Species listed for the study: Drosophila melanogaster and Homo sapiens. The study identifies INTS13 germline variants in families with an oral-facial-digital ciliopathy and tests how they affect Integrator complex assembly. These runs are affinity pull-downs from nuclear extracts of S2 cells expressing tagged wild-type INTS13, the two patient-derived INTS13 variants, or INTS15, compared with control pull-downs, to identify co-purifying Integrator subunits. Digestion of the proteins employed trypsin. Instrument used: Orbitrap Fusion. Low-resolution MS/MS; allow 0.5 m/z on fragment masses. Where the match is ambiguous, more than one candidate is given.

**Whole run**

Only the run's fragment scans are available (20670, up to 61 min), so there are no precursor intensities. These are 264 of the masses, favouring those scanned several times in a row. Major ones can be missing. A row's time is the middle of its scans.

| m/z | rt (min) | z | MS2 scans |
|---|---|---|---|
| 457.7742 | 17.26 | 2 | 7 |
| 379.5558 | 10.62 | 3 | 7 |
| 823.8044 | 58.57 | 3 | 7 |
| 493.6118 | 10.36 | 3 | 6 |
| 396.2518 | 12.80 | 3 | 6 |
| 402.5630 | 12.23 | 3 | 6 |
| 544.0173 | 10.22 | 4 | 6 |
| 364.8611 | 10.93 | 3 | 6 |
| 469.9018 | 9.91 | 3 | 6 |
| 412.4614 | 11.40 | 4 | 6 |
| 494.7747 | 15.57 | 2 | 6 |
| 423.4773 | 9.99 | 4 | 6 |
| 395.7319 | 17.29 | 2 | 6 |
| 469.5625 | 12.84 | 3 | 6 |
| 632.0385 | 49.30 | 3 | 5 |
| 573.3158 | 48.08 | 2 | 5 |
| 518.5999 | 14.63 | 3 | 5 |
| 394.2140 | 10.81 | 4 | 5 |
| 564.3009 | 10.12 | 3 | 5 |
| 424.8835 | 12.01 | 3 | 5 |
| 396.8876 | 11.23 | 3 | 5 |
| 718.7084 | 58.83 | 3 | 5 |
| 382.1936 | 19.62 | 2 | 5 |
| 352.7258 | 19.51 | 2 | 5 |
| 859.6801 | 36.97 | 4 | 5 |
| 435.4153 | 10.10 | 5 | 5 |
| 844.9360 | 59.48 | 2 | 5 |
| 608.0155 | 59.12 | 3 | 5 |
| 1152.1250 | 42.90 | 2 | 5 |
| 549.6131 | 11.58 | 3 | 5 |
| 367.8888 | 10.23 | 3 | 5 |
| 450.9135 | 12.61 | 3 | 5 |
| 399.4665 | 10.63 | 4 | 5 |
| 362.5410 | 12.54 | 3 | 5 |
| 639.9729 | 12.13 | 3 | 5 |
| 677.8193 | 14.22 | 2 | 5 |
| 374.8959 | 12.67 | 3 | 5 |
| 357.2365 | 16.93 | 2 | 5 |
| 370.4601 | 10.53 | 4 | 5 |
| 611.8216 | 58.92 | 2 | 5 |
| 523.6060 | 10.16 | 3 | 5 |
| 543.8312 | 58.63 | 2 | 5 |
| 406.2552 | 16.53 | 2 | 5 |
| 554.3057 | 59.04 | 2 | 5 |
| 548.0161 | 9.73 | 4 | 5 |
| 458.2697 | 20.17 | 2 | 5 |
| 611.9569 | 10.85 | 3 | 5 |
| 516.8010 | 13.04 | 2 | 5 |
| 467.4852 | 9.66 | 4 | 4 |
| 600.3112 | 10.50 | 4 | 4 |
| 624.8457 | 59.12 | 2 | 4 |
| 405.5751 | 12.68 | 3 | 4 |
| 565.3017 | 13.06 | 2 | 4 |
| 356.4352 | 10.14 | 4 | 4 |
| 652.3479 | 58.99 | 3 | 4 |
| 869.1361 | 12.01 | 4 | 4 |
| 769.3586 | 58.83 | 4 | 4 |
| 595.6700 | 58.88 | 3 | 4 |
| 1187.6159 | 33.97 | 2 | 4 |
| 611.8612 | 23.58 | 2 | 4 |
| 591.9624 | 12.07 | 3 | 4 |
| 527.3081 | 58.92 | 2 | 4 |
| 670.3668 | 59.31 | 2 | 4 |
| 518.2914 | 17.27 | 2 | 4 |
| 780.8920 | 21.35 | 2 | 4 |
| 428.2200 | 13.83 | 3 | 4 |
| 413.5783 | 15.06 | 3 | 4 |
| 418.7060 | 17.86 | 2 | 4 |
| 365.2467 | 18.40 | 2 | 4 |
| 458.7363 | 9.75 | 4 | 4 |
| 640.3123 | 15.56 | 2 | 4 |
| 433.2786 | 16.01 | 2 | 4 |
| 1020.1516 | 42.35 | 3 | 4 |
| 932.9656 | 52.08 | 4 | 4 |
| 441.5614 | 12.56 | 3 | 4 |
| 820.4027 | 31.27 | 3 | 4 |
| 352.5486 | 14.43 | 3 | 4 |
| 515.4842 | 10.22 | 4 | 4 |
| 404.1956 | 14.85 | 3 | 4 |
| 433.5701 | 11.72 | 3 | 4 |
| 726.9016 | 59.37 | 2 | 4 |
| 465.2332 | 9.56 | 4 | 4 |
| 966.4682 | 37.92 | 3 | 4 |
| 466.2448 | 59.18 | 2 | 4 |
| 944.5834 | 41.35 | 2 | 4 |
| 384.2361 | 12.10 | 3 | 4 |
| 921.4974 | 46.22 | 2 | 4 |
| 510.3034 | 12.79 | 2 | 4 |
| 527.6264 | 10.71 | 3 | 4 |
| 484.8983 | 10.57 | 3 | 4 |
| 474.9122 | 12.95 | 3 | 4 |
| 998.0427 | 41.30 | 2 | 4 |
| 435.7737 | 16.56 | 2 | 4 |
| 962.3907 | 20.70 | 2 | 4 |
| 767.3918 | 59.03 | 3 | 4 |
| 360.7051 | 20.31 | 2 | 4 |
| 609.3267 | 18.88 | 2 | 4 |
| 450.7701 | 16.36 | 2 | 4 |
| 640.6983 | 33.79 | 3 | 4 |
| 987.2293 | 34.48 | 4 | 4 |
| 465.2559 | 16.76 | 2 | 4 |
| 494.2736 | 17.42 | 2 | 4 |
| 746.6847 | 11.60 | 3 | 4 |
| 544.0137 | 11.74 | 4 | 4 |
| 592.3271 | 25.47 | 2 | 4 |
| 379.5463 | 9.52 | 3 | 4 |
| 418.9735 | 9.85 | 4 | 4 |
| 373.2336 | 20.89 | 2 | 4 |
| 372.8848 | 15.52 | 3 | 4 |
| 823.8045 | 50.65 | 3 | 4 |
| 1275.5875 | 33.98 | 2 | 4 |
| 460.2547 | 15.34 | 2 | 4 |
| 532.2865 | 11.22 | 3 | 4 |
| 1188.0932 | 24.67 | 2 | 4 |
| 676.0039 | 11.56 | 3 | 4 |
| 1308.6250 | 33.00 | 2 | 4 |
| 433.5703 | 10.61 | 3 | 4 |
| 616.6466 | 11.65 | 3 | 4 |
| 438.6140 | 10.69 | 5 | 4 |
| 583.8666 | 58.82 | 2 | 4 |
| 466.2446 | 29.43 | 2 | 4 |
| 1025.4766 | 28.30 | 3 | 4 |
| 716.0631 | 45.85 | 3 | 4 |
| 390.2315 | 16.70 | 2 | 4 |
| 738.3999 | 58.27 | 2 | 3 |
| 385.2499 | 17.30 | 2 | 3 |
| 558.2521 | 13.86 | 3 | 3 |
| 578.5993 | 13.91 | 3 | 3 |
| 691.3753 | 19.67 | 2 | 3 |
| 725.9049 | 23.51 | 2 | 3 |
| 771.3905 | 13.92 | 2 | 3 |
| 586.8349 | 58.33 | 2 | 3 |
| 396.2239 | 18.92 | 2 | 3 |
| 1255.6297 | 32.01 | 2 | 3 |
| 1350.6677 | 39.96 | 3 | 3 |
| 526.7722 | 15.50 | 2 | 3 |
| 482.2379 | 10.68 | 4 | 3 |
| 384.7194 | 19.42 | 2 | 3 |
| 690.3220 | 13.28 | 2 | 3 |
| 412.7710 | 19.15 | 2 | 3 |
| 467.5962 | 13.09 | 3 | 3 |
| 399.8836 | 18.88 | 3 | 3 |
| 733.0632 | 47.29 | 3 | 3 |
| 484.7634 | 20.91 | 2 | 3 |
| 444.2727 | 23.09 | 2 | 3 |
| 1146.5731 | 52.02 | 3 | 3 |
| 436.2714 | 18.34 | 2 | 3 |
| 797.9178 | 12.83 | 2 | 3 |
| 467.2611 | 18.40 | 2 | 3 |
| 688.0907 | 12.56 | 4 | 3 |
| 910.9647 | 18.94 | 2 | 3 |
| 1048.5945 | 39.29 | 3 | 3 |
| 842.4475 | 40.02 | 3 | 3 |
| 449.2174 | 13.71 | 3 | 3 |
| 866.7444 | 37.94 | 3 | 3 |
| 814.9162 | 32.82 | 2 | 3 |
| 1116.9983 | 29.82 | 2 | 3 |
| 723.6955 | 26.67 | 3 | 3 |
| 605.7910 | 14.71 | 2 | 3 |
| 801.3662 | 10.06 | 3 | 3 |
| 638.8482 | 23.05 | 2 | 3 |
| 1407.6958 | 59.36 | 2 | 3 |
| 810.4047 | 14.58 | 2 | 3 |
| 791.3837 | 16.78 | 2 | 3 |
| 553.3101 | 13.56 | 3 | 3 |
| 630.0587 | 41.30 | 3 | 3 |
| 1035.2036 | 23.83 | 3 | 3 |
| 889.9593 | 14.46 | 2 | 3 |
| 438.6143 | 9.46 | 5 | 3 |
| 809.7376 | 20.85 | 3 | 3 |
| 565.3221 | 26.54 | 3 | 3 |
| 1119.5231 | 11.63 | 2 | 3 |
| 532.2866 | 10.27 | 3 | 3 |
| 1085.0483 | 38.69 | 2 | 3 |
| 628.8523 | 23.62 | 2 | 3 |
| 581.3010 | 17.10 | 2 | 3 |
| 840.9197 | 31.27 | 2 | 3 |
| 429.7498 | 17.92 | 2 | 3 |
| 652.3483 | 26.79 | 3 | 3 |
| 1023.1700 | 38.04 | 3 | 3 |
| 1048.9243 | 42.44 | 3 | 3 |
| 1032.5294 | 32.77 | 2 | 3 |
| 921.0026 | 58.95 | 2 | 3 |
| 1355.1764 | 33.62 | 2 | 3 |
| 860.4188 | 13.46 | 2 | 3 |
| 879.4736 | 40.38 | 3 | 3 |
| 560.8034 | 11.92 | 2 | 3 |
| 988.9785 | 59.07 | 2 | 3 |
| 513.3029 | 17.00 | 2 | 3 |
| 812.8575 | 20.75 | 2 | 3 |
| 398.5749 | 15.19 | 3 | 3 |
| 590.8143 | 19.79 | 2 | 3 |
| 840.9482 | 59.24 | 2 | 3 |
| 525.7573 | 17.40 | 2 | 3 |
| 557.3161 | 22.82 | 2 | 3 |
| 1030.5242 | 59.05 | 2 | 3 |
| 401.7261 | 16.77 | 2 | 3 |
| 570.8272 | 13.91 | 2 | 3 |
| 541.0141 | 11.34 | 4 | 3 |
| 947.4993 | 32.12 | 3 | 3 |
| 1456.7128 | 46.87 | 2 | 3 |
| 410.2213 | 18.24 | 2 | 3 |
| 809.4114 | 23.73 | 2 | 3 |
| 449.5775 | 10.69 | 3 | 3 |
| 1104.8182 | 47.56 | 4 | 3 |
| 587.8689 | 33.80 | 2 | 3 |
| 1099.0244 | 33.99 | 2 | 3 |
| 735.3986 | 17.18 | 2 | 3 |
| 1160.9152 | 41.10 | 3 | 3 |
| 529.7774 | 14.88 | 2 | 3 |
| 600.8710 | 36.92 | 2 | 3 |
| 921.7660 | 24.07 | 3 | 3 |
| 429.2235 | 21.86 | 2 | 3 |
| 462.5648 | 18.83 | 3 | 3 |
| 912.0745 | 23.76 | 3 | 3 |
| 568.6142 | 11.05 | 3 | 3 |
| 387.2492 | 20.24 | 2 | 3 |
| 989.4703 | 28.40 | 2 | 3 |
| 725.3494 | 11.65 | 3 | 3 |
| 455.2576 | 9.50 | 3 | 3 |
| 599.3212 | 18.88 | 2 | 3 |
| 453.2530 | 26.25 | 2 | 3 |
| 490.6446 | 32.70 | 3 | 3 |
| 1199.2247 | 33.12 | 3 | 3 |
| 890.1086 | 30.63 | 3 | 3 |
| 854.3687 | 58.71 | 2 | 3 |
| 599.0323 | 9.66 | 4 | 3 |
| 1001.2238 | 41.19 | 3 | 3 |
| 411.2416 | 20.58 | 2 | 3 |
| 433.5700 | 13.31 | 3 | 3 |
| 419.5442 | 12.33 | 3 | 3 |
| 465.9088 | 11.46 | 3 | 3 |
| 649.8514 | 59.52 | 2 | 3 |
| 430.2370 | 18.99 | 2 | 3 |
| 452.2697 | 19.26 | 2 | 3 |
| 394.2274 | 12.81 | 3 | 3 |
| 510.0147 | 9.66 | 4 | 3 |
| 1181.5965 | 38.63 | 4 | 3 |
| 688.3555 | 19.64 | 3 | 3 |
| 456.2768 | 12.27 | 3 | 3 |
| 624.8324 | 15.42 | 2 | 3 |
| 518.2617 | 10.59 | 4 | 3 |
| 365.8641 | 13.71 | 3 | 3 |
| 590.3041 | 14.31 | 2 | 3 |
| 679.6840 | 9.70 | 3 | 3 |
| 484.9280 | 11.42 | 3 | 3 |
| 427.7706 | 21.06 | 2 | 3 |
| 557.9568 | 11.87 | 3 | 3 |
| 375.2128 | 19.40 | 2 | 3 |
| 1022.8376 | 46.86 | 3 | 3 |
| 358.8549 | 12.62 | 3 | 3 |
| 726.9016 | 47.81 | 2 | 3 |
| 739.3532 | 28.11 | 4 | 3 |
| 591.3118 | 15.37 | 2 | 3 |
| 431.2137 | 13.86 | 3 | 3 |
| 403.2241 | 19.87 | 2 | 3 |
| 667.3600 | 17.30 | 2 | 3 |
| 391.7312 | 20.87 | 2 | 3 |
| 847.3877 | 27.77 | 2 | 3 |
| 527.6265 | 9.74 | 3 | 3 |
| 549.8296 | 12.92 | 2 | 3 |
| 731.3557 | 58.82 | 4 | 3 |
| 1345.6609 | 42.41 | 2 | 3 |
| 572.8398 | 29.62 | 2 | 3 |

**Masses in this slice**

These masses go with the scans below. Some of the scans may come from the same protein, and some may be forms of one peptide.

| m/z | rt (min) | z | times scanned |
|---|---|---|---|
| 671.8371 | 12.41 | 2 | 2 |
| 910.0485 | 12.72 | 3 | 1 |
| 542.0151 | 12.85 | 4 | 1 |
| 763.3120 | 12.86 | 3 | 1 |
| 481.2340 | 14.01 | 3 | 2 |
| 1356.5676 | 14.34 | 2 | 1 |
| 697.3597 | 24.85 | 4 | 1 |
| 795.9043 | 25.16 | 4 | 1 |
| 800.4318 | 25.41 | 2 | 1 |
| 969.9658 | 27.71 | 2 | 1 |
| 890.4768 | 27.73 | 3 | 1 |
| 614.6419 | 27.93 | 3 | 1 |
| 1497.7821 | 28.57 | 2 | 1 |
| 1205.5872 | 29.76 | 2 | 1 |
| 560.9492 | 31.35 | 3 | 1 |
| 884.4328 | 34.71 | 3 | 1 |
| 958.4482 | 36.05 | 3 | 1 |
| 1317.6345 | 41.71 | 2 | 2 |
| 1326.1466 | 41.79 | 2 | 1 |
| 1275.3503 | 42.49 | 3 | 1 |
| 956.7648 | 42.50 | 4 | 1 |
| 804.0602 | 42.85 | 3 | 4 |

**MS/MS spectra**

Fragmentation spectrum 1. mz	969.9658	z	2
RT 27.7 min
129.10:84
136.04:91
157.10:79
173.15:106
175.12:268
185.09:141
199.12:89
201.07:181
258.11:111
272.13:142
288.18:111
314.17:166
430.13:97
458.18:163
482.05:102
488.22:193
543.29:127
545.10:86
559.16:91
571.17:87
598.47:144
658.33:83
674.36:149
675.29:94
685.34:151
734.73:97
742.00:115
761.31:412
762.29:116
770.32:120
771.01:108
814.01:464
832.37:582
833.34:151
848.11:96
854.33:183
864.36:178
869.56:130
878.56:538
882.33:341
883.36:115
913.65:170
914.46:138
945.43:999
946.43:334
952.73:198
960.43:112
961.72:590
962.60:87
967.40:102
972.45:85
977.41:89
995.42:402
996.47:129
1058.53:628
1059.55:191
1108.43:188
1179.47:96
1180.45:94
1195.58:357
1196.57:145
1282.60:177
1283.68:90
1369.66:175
Call: SLLDGYTNDINSTC(+57.02)LPR 0.90
Peak labels:
mz,ion
175.12,y1
201.07,b2
864.36,b8
314.17,b3
458.18,a5
272.13,y2
960.43,y8
173.15,a2
136.04,imm. Y
545.10,y4
157.10,y1-H2O

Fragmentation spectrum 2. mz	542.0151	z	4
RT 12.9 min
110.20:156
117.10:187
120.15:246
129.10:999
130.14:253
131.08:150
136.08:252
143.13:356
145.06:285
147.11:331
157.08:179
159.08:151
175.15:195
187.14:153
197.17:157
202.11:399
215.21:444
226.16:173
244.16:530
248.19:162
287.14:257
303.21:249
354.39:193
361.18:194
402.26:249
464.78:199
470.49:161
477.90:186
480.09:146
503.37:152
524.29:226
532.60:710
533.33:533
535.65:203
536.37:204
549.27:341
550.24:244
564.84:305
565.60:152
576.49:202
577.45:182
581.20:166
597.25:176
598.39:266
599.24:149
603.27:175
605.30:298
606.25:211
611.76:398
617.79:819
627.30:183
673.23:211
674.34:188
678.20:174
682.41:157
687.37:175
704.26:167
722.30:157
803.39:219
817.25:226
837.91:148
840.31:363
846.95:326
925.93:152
Call: SGGLGTSGSAHTPTHGNASPFPK 0.99
Peak labels:
mz,ion
129.10,y1-H2O
617.79,y19 3+
244.16,y2
202.11,b3
147.11,y1
846.95,y17 2+
145.06,b2
287.14,a4
120.15,imm. F
803.39,y16 2+
117.10,a2
477.90,y9 2+
627.30,y12 2+
597.25,b14-H2O 2+
226.16,y2-H2O
704.26,b9
110.20,imm. H
925.93,y19 2+

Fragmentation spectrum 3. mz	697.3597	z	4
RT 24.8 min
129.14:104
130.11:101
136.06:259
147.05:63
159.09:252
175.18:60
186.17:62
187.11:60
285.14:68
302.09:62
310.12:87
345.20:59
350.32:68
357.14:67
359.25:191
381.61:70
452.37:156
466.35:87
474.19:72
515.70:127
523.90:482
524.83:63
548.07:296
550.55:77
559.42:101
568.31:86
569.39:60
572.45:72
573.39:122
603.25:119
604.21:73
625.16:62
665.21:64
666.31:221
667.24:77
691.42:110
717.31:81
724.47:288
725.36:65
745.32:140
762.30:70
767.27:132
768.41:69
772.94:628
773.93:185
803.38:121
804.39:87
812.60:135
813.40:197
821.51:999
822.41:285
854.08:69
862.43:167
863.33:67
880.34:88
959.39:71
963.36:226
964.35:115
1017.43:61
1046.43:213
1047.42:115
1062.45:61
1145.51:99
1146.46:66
Call: RKPSLYWDVPPPGFEHITPMQYK 0.99
Peak labels:
mz,ion
821.51,y14 2+
772.94,y13 2+
523.90,b8 2+
724.47,y12 2+
136.06,imm. Y
159.09,imm. W
666.31,y5
1046.43,b8
745.32,b6
767.27,y6
515.70,y13 3+
573.39,b9 2+
1047.42,b8 isotope
129.14,a1 or y1-H2O
1145.51,b9
880.34,y7
466.35,b7 2+
310.12,y2
717.31,a6
667.24,y5 isotope
768.41,y6 isotope
285.14,b2
147.05,y1
1017.43,y8

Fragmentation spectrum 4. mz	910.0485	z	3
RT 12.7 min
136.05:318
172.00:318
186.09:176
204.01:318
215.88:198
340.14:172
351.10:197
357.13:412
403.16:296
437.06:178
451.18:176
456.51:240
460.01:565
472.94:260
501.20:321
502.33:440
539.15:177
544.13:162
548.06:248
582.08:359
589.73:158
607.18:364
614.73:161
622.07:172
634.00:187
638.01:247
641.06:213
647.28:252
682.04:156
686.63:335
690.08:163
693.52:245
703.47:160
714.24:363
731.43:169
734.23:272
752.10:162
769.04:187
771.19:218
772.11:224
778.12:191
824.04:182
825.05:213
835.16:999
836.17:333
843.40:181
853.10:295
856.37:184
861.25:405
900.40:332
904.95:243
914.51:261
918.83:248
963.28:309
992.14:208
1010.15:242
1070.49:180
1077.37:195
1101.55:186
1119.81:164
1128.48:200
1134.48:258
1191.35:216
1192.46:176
Call: GNQGGGQGFAGNNYNTGGGGQGGNM(+15.99)GGGNR 0.90
Peak labels:
mz,ion
835.16,y9
460.01,y5
357.13,b4
607.18,y6
836.17,y9 isotope
172.00,b2
136.05,imm. Y
963.28,y10
403.16,y4
1134.48,y13
1191.35,y14
1077.37,y12
778.12,y8
856.37,b10-H2O
539.15,y12 2+
1192.46,y14 isotope
340.14,b4-NH3

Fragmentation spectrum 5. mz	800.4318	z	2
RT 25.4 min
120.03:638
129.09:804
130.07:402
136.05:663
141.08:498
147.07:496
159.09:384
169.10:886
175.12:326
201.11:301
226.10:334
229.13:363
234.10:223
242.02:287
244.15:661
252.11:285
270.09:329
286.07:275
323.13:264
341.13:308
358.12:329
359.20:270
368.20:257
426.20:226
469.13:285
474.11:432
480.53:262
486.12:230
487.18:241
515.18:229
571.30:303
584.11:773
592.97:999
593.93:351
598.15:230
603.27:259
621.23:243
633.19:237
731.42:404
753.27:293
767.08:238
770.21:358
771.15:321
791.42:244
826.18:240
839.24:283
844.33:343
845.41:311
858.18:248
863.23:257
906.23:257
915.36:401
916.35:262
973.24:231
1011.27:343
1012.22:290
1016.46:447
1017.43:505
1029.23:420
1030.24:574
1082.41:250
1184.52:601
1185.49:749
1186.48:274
Call: WGNIVDVVVMKDPK 0.99
Peak labels:
mz,ion
129.09,y1-H2O
244.15,y2 or b2
1030.24,y9
147.07,y1
915.36,y8
226.10,b2-H2O or y2-H2O
358.12,b3
341.13,b3-NH3 or y3-H2O
469.13,y4-H2O
916.35,y8 isotope
791.42,parent-H2O 2+
487.18,y4

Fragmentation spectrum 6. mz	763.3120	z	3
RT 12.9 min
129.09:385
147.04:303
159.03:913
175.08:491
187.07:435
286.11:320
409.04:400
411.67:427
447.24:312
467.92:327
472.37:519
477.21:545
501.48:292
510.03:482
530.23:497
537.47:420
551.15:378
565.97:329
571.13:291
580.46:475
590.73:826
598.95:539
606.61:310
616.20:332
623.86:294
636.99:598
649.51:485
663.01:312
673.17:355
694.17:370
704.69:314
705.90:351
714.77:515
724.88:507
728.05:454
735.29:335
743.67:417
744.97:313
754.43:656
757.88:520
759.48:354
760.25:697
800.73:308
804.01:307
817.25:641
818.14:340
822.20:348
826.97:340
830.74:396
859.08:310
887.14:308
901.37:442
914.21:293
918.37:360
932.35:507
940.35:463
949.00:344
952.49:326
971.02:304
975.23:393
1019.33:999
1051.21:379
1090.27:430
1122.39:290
Call: WSSEM(+15.99)NAMSSAASN(+0.98)GSSNTSHK 0.70; alternatively WSSEMNAM(+15.99)SSAASN(+0.98)GSSNTSHK 0.20
Positional isomers that this scan does not fully resolve.
Peak labels, assuming the first:
mz,ion
1019.33,y10
159.03,imm. W
760.25,y7
817.25,y8
932.35,y9
1051.21,y21 2+
673.17,y6
822.20,b7
818.14,y8 isotope
147.04,y1
914.21,y9-H2O

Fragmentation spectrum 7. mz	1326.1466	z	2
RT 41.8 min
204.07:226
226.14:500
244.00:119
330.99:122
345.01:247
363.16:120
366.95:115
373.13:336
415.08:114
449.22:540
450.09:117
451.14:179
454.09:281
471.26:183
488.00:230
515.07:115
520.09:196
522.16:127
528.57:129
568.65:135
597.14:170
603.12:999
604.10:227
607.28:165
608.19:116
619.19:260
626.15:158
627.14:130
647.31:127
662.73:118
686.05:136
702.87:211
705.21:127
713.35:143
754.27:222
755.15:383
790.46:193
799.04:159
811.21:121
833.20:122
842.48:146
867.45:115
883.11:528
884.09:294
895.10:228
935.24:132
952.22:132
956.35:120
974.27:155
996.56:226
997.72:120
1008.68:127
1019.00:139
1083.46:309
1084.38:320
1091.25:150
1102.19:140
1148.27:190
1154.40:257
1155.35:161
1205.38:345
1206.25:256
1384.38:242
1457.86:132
Call: QIPQFDDPVEQSLASLEFSAGSTGK 0.99
Peak labels:
mz,ion
449.22,y5
883.11,y9
1205.38,y23 2+
1083.46,y11
884.09,y9 isotope
1154.40,y12
1384.38,b12
204.07,y2
996.56,y10
754.27,y8
520.09,y6
597.14,b5-NH3
607.28,y7
1155.35,y12 isotope
997.72,y10 isotope

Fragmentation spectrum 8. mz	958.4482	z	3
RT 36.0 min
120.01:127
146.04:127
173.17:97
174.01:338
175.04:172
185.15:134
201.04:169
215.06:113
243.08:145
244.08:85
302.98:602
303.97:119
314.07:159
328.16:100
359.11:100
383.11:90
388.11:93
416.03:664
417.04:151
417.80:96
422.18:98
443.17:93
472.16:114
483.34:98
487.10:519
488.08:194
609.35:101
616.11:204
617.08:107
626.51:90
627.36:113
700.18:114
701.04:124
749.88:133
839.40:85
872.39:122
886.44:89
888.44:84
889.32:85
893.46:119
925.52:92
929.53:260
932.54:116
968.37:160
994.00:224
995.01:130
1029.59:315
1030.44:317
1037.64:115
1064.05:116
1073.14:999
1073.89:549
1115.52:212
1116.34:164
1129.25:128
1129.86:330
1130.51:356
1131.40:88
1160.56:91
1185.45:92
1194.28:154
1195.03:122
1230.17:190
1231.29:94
Call: (+42.01)-MEIAEISAEDEDVFHFETEHLALR 0.99
Peak labels:
mz,ion
1073.14,y18 2+
416.03,b3
302.98,b2
487.10,b4
174.01,b1
1129.86,y19 2+
1029.59,y17 2+
929.53,y15 2+
994.00,y16 2+
1115.52,y9
616.11,b5
488.08,b4 isotope
175.04,y1
1116.34,y9 isotope
968.37,y8
1194.28,y20 2+
417.04,b3 isotope
749.88,y12 2+
120.01,imm. F
146.04,a1
872.39,y14 2+
1064.05,y18-H2O 2+
472.16,y4
617.08,b5 isotope
609.35,y5
359.11,y3
388.11,a3
839.40,y7

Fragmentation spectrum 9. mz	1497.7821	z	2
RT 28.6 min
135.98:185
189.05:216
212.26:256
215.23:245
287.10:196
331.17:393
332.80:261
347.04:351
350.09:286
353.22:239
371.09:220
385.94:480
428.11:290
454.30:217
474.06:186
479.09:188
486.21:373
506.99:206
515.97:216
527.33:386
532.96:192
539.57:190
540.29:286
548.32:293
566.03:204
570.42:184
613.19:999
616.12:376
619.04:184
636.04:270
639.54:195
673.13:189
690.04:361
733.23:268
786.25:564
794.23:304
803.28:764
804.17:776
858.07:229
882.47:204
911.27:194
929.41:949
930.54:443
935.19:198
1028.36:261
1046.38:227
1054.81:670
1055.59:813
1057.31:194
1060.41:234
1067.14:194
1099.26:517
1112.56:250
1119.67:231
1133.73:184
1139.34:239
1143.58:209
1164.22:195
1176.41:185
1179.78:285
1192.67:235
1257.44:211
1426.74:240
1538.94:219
Call: AM(+15.99)QASGQIPASVVPDTPQTAVPVVGSTITR 0.60
Peak labels:
mz,ion
929.41,y9
803.28,b8
786.25,b8-NH3
1099.26,y11
930.54,y9 isotope
690.04,b7
347.04,b3
733.23,y7
1028.36,y10
1139.34,b12-H2O
371.09,y3-H2O
911.27,y9-H2O
673.13,b7-NH3

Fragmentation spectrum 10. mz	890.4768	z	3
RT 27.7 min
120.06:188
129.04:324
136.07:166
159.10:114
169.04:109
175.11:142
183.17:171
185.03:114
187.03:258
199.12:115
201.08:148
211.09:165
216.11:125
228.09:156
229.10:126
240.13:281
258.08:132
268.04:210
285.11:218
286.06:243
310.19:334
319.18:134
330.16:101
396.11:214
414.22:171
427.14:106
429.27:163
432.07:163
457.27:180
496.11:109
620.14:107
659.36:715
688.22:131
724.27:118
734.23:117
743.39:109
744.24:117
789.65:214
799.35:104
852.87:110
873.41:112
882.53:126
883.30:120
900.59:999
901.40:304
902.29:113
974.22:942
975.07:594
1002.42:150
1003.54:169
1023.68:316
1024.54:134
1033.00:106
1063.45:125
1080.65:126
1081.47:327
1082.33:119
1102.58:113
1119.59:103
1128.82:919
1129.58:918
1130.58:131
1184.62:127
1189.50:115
Call: EGVQPLVFPTDLSVDKQQGAAGLTAK 0.90
Peak labels:
mz,ion
900.59,y18 2+
974.22,y19 2+
1128.82,y22 2+
129.04,y1-H2O
1023.68,y20 2+
187.03,b2
286.06,b3
396.11,b4-H2O
268.04,b3-H2O
120.06,imm. F
414.22,b4
432.07,y4
201.08,y2-NH3
319.18,y3
258.08,a3
688.22,y8
744.24,y15 2+
159.10,a2
169.04,b2-H2O
799.35,b15 2+ or y9-NH3
1119.59,b22 2+ or y22-H2O 2+

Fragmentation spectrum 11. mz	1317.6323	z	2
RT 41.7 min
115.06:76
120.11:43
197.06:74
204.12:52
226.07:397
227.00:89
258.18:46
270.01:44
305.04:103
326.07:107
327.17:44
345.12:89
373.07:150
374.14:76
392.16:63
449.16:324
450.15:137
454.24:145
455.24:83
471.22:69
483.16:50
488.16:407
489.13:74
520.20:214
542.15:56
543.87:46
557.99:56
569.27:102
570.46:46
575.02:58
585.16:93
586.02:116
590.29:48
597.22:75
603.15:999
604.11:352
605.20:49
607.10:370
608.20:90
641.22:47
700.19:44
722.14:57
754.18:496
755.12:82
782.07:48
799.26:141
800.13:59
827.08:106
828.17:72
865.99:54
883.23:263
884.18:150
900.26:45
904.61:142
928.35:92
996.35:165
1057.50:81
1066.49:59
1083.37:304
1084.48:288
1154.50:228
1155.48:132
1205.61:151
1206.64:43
Relative to scan 7, the neutral mass is about 17.03 Da lighter. The peaks in common include that scan's y6, y7, y8, y9, y10, y11, y12 and y23 2+.
Call: (-17.03)-QIPQFDDPVEQSLASLEFSAGSTGK 0.99
Peak labels:
mz,ion
754.18,y8
607.10,y7
449.16,y5
1083.37,y11
883.23,y9
1154.50,y12
520.20,y6
996.35,y10
1205.61,y23 2+
884.18,y9 isotope
904.61,y18 2+
799.26,a7
1155.48,y12 isotope
827.08,b7
305.04,y3 or b3-NH3
569.27,a5
608.20,y7 isotope
755.12,y8 isotope
597.22,b5
197.06,a2
828.17,b7 isotope
392.16,y4
1066.49,y11-NH3
204.12,y2
590.29,y7-NH3
120.11,imm. F

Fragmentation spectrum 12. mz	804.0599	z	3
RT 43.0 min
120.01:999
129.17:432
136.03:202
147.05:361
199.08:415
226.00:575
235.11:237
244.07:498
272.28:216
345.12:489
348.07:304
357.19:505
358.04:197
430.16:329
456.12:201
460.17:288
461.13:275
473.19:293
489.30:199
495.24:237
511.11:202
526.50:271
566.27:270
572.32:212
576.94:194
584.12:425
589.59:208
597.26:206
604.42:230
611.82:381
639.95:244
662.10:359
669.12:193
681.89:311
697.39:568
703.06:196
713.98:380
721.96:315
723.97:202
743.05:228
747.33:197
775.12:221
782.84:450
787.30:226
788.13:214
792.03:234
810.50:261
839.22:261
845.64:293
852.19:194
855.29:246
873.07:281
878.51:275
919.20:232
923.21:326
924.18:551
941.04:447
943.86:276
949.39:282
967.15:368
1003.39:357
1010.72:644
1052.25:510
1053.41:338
Call: ENFSSTGNFGFGIQEHIDLGIK 0.99
Peak labels:
mz,ion
120.01,imm. F
1010.72,y19 2+
226.00,b2-H2O
1052.25,y9
244.07,b2
611.82,y11 2+
713.98,y13 2+
967.15,y18 2+
147.05,y1
1053.41,y9 isotope
430.16,y4
923.21,y17 2+
873.07,y16 2+
787.30,y14 2+

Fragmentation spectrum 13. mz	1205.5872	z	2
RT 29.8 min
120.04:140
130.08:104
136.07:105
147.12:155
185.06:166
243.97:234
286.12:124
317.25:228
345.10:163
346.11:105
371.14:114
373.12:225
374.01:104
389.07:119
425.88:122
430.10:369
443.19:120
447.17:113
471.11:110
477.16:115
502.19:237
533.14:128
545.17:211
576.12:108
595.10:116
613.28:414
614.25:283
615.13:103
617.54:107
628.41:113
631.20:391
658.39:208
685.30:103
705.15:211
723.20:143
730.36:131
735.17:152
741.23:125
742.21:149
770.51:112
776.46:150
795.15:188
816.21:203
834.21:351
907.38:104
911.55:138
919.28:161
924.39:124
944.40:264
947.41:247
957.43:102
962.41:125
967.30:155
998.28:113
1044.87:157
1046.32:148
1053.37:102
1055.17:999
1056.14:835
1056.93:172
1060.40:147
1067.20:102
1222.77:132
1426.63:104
The same neutral mass as scan 12, at another charge, but 13 min earlier. Shared peaks include that scan's b2, y1 and y4.
Call: ENFSSTGNFGFGIQEHIDLGIK 0.99
Peak labels:
mz,ion
430.10,y4
243.97,b2
317.25,y3
373.12,b3-H2O
705.15,b7-H2O
545.17,y5
658.39,y6
795.15,y7
967.30,b9-NH3
147.12,y1
723.20,b7
120.04,imm. F
1222.77,y11
924.39,y8
907.38,y8-NH3
1426.63,y13
685.30,y12 2+

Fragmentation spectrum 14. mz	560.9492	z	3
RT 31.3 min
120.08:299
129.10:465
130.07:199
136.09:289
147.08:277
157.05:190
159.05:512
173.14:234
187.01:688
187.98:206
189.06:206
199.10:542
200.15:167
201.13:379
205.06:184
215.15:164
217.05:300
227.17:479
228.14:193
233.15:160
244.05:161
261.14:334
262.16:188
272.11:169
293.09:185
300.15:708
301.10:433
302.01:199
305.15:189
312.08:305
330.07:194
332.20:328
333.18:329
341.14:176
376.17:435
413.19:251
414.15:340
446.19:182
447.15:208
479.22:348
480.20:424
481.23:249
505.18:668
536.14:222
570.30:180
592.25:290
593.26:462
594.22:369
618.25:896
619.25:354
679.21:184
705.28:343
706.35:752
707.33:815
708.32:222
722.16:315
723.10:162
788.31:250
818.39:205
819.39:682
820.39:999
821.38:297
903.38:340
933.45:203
Call: unknown

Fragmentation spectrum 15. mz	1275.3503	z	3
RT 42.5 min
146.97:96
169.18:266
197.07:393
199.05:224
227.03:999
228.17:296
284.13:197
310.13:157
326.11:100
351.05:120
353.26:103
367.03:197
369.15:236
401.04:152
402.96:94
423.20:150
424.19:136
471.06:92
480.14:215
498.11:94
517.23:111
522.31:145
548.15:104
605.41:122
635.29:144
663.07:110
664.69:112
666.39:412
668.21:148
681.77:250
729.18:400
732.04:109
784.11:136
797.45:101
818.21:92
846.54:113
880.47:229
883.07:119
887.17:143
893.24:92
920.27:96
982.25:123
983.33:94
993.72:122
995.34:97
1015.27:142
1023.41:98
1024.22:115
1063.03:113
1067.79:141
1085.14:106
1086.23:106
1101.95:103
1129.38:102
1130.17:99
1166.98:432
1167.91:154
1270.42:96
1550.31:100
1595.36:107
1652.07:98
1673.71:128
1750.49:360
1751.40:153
Call: LLVPVLGLSNTDLTQGDRSPVDLFFMDTLPVTPPR 0.90
Peak labels:
mz,ion
227.03,b2
1166.98,y32 3+
666.39,y6
729.18,y19-H2O 3+
369.15,y3
880.47,y8
199.05,a2
423.20,b4
522.31,b5
635.29,b6
351.05,y3-H2O
1595.36,y29 2+
1101.95,y19 2+
326.11,b3
1652.07,y30 2+
995.34,y9
498.11,y9 2+

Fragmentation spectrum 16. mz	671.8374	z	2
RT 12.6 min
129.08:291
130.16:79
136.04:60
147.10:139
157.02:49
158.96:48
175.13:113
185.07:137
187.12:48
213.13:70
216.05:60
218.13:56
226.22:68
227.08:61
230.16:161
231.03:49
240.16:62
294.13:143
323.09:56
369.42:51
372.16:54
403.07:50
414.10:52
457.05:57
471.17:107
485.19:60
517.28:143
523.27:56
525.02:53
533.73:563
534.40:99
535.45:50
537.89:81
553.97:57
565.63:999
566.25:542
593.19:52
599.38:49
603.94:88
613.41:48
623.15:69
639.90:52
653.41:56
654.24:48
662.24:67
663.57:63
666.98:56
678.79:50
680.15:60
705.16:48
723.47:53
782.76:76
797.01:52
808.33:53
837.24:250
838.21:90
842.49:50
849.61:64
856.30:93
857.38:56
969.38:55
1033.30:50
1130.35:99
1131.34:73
Call: VLPPQQSPSDM(+15.99)K 0.99
Peak labels:
mz,ion
565.63,y10 2+
129.08,y1-H2O
294.13,y2
517.28,b5-H2O or y9 2+
147.10,y1
185.07,a2
1130.35,y10
1131.34,y10 isotope
213.13,b2
662.24,y6-H2O
680.15,y6
808.33,y7
593.19,y5

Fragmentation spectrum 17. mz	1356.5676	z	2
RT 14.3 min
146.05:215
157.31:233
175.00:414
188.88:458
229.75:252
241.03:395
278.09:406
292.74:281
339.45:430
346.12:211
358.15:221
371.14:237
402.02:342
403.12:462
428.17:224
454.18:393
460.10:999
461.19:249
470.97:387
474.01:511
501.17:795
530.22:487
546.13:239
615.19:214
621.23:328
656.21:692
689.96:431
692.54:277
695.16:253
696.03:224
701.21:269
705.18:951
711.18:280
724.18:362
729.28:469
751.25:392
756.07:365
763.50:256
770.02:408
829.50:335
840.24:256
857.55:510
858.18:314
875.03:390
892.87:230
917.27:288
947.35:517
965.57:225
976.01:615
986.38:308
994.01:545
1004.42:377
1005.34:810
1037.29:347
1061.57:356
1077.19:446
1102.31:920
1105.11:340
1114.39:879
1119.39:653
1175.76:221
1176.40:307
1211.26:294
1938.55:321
Against scan 4, the neutral mass is about 16.00 Da lighter. Recurring here: scan 4's y4 and y5. Moved by the same mass: scan 4's y10 to 947.35.
Call: GNQGGGQGFAGNNYNTGGGGQGGNMGGGNR 0.90
Peak labels:
mz,ion
460.10,y5
705.18,y7
656.21,b8
947.35,y10
403.12,y4
175.00,y1
454.18,b6-NH3
470.97,b6
1004.42,y11
986.38,y11-H2O
461.19,y5 isotope
346.12,y3

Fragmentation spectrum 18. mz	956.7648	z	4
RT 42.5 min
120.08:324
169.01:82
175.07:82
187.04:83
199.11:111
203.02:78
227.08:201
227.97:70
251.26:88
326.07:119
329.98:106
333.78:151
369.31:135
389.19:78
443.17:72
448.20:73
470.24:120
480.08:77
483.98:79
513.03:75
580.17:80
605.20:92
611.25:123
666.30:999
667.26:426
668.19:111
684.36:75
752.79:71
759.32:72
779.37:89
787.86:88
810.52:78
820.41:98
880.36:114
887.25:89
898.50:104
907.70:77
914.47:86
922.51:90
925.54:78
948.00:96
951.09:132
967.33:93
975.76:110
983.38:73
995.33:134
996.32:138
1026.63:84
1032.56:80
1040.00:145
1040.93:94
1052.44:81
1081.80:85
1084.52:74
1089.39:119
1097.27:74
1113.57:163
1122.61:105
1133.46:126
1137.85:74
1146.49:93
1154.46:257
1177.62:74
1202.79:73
Same neutral mass as scan 15, in a different charge state and at about the same time. The peaks in common include that scan's b2, b3, y3, y6, y8 and y9.
Call: LLVPVLGLSNTDLTQGDRSPVDLFFMDTLPVTPPR 0.90
Peak labels:
mz,ion
666.30,y6
667.26,y6 isotope
120.08,imm. F
227.08,b2
333.78,y6 2+
369.31,y3
995.33,y9
470.24,y4
326.07,b3
880.36,y8
199.11,a2
1146.49,b22 2+
779.37,y7
175.07,y1
1202.79,b23 2+

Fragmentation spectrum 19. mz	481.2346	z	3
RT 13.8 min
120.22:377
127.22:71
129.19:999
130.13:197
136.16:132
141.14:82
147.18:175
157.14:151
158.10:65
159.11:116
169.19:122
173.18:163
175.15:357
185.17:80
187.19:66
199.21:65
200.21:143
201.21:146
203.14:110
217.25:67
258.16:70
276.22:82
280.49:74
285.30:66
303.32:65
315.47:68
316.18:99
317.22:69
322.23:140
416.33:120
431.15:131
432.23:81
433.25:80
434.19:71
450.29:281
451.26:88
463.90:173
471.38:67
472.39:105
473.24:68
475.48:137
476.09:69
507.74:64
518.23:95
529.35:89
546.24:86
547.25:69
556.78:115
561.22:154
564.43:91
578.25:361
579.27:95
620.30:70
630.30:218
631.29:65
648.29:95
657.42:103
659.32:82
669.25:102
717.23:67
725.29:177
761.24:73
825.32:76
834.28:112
Call: AKPAM(+15.99)DSFQQFR 0.99
Peak labels:
mz,ion
120.22,imm. F
578.25,y4
175.15,y1
450.29,y3
630.30,b6
725.29,y5
561.22,b10 2+ or y4-NH3
157.14,y1-H2O
200.21,b2
322.23,y2
475.48,parent-H2O 3+
579.27,y4 isotope
564.43,y9-H2O 2+
451.26,y3 isotope
258.16,b5 2+
717.23,b7
631.29,b6 isotope

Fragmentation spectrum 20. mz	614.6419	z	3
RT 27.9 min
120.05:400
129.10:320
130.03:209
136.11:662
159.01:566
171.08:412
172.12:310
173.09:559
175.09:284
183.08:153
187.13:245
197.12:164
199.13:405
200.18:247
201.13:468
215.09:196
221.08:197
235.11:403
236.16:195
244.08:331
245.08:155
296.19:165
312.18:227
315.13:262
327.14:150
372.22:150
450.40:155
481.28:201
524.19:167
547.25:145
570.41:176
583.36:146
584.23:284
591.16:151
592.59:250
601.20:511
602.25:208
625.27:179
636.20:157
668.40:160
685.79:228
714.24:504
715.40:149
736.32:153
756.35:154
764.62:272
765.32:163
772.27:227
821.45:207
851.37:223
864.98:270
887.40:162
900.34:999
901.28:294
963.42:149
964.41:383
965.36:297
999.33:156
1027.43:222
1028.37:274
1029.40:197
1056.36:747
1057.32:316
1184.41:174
Call: LSLGTWQGVWLC(+57.02)EHR 0.99
Peak labels:
mz,ion
900.34,y6
1056.36,y8
159.01,imm. W
173.09,a2
601.20,y4
714.24,y5
201.13,b2
1057.32,y8 isotope
901.28,y6 isotope
175.09,y1
864.98,y14 2+
592.59,y9 2+
685.79,y10 2+
312.18,y2
602.25,y4 isotope
821.45,y13 2+
221.08,y3 2+
1184.41,y9
296.19,b3-H2O
765.32,y12 2+
999.33,y7
736.32,y11 2+
183.08,b2-H2O
715.40,y5 isotope

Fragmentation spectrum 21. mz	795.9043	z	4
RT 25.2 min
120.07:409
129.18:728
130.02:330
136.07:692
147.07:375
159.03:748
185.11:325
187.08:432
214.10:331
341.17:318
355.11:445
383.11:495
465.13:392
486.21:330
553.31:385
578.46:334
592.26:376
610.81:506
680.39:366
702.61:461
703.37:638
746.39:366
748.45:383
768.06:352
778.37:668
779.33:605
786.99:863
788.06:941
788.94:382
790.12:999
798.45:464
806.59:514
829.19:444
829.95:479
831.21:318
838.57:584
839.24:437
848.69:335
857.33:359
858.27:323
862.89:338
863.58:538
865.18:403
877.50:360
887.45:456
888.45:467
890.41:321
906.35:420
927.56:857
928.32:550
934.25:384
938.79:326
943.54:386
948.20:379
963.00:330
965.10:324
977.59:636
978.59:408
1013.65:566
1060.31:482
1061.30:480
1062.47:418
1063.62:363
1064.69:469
Call: unassigned

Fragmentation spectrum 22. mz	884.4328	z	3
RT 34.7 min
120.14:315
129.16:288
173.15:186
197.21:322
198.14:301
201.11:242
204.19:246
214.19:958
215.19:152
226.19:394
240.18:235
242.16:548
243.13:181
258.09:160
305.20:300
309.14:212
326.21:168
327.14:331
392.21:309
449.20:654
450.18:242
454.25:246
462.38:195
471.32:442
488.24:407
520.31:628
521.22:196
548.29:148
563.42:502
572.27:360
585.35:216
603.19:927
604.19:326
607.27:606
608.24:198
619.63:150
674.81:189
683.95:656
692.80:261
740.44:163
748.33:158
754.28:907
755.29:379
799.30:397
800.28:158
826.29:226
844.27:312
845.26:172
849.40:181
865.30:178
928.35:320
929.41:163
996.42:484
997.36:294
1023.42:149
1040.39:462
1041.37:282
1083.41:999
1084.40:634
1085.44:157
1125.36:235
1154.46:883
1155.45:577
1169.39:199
Same neutral mass as scan 7, in a different charge state, but 7 min earlier. Recurring here: scan 7's y2, y5, y6, y7, y8, y10, y11 and y12.
Call: QIPQFDDPVEQSLASLEFSAGSTGK 0.99
Peak labels:
mz,ion
1083.41,y11
214.19,a2
754.28,y8
1154.46,y12
683.95,b12-H2O 2+
449.20,y5
1084.40,y11 isotope
520.31,y6
607.27,y7
1155.45,y12 isotope
242.16,b2
996.42,y10
1040.39,b9
755.29,y8 isotope
120.14,imm. F
844.27,b7
392.21,y4
305.20,y3
997.36,y10 isotope
1041.37,b9 isotope
692.80,b12 2+
204.19,y2
826.29,b7-H2O
585.35,b10 2+
1169.39,b10
608.24,y7 isotope
521.22,y6 isotope
865.30,y9-H2O
845.26,b7 isotope
740.44,b13-H2O 2+
1023.42,b9-NH3 or b18 2+

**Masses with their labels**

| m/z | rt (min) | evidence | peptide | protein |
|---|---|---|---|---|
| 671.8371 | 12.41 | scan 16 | VLPPQQSPSDM(+15.99)K | fs(1)h |
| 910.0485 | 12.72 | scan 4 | GNQGGGQGFAGNNYNTGGGGQGGNM(+15.99)GGGNR | Hrb87F |
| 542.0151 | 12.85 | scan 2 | SGGLGTSGSAHTPTHGNASPFPK | Ack-like |
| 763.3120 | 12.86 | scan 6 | WSSEM(+15.99)NAMSSAASN(+0.98)GSSNTSHK (site uncertain) | Capr |
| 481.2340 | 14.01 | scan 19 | AKPAM(+15.99)DSFQQFR | fs(1)h |
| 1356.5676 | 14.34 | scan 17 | GNQGGGQGFAGNNYNTGGGGQGGNMGGGNR | Hrb87F |
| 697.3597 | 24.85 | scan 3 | RKPSLYWDVPPPGFEHITPMQYK | U2af50 |
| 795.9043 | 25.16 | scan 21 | unknown | - |
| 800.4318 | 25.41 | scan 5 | WGNIVDVVVMKDPK | Hrb87F |
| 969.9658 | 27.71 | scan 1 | SLLDGYTNDINSTC(+57.02)LPR | RpI1 |
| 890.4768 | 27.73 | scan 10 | EGVQPLVFPTDLSVDKQQGAAGLTAK | lola |
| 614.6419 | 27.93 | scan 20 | LSLGTWQGVWLC(+57.02)EHR | Uncharacterized protein, isoform F (Q9VIM1) |
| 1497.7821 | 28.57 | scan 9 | AM(+15.99)QASGQIPASVVPDTPQTAVPVVGSTITR (uncertain) | U2af50, if the peptide is right |
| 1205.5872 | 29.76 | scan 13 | ENFSSTGNFGFGIQEHIDLGIK | RpL11 |
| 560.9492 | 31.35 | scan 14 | unknown | - |
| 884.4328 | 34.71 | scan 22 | QIPQFDDPVEQSLASLEFSAGSTGK | fs(1)h |
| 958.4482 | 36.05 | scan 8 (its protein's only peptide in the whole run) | (+42.01)-MEIAEISAEDEDVFHFETEHLALR | Atac1 (rests on one peptide) |
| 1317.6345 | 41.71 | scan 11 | (-17.03)-QIPQFDDPVEQSLASLEFSAGSTGK | fs(1)h |
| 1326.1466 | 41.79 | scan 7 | QIPQFDDPVEQSLASLEFSAGSTGK | fs(1)h |
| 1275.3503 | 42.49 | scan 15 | LLVPVLGLSNTDLTQGDRSPVDLFFMDTLPVTPPR | RpI1 |
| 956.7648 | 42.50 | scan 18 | LLVPVLGLSNTDLTQGDRSPVDLFFMDTLPVTPPR | RpI1 |
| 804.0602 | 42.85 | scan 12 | ENFSSTGNFGFGIQEHIDLGIK | RpL11 |

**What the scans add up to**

- Scans 1, 15 and 18: 2 peptides of DNA-directed RNA polymerase I subunit RPA1 (RpI1, P91875). These scans cover residues 272-306 and 845-861 of its 1642 residues.
- Scans 4, 5 and 17: 2 peptides of Heterogeneous nuclear ribonucleoprotein 87F (Hrb87F, P48810). These scans cover residues 47-60 and 354-383 of its 385 residues.
- Scans 7, 11, 16, 19 and 22: 3 peptides of Homeotic protein female sterile (fs(1)h, P13709). These scans cover residues 1345-1369, 1599-1610 and 1667-1678 of its 2038 residues.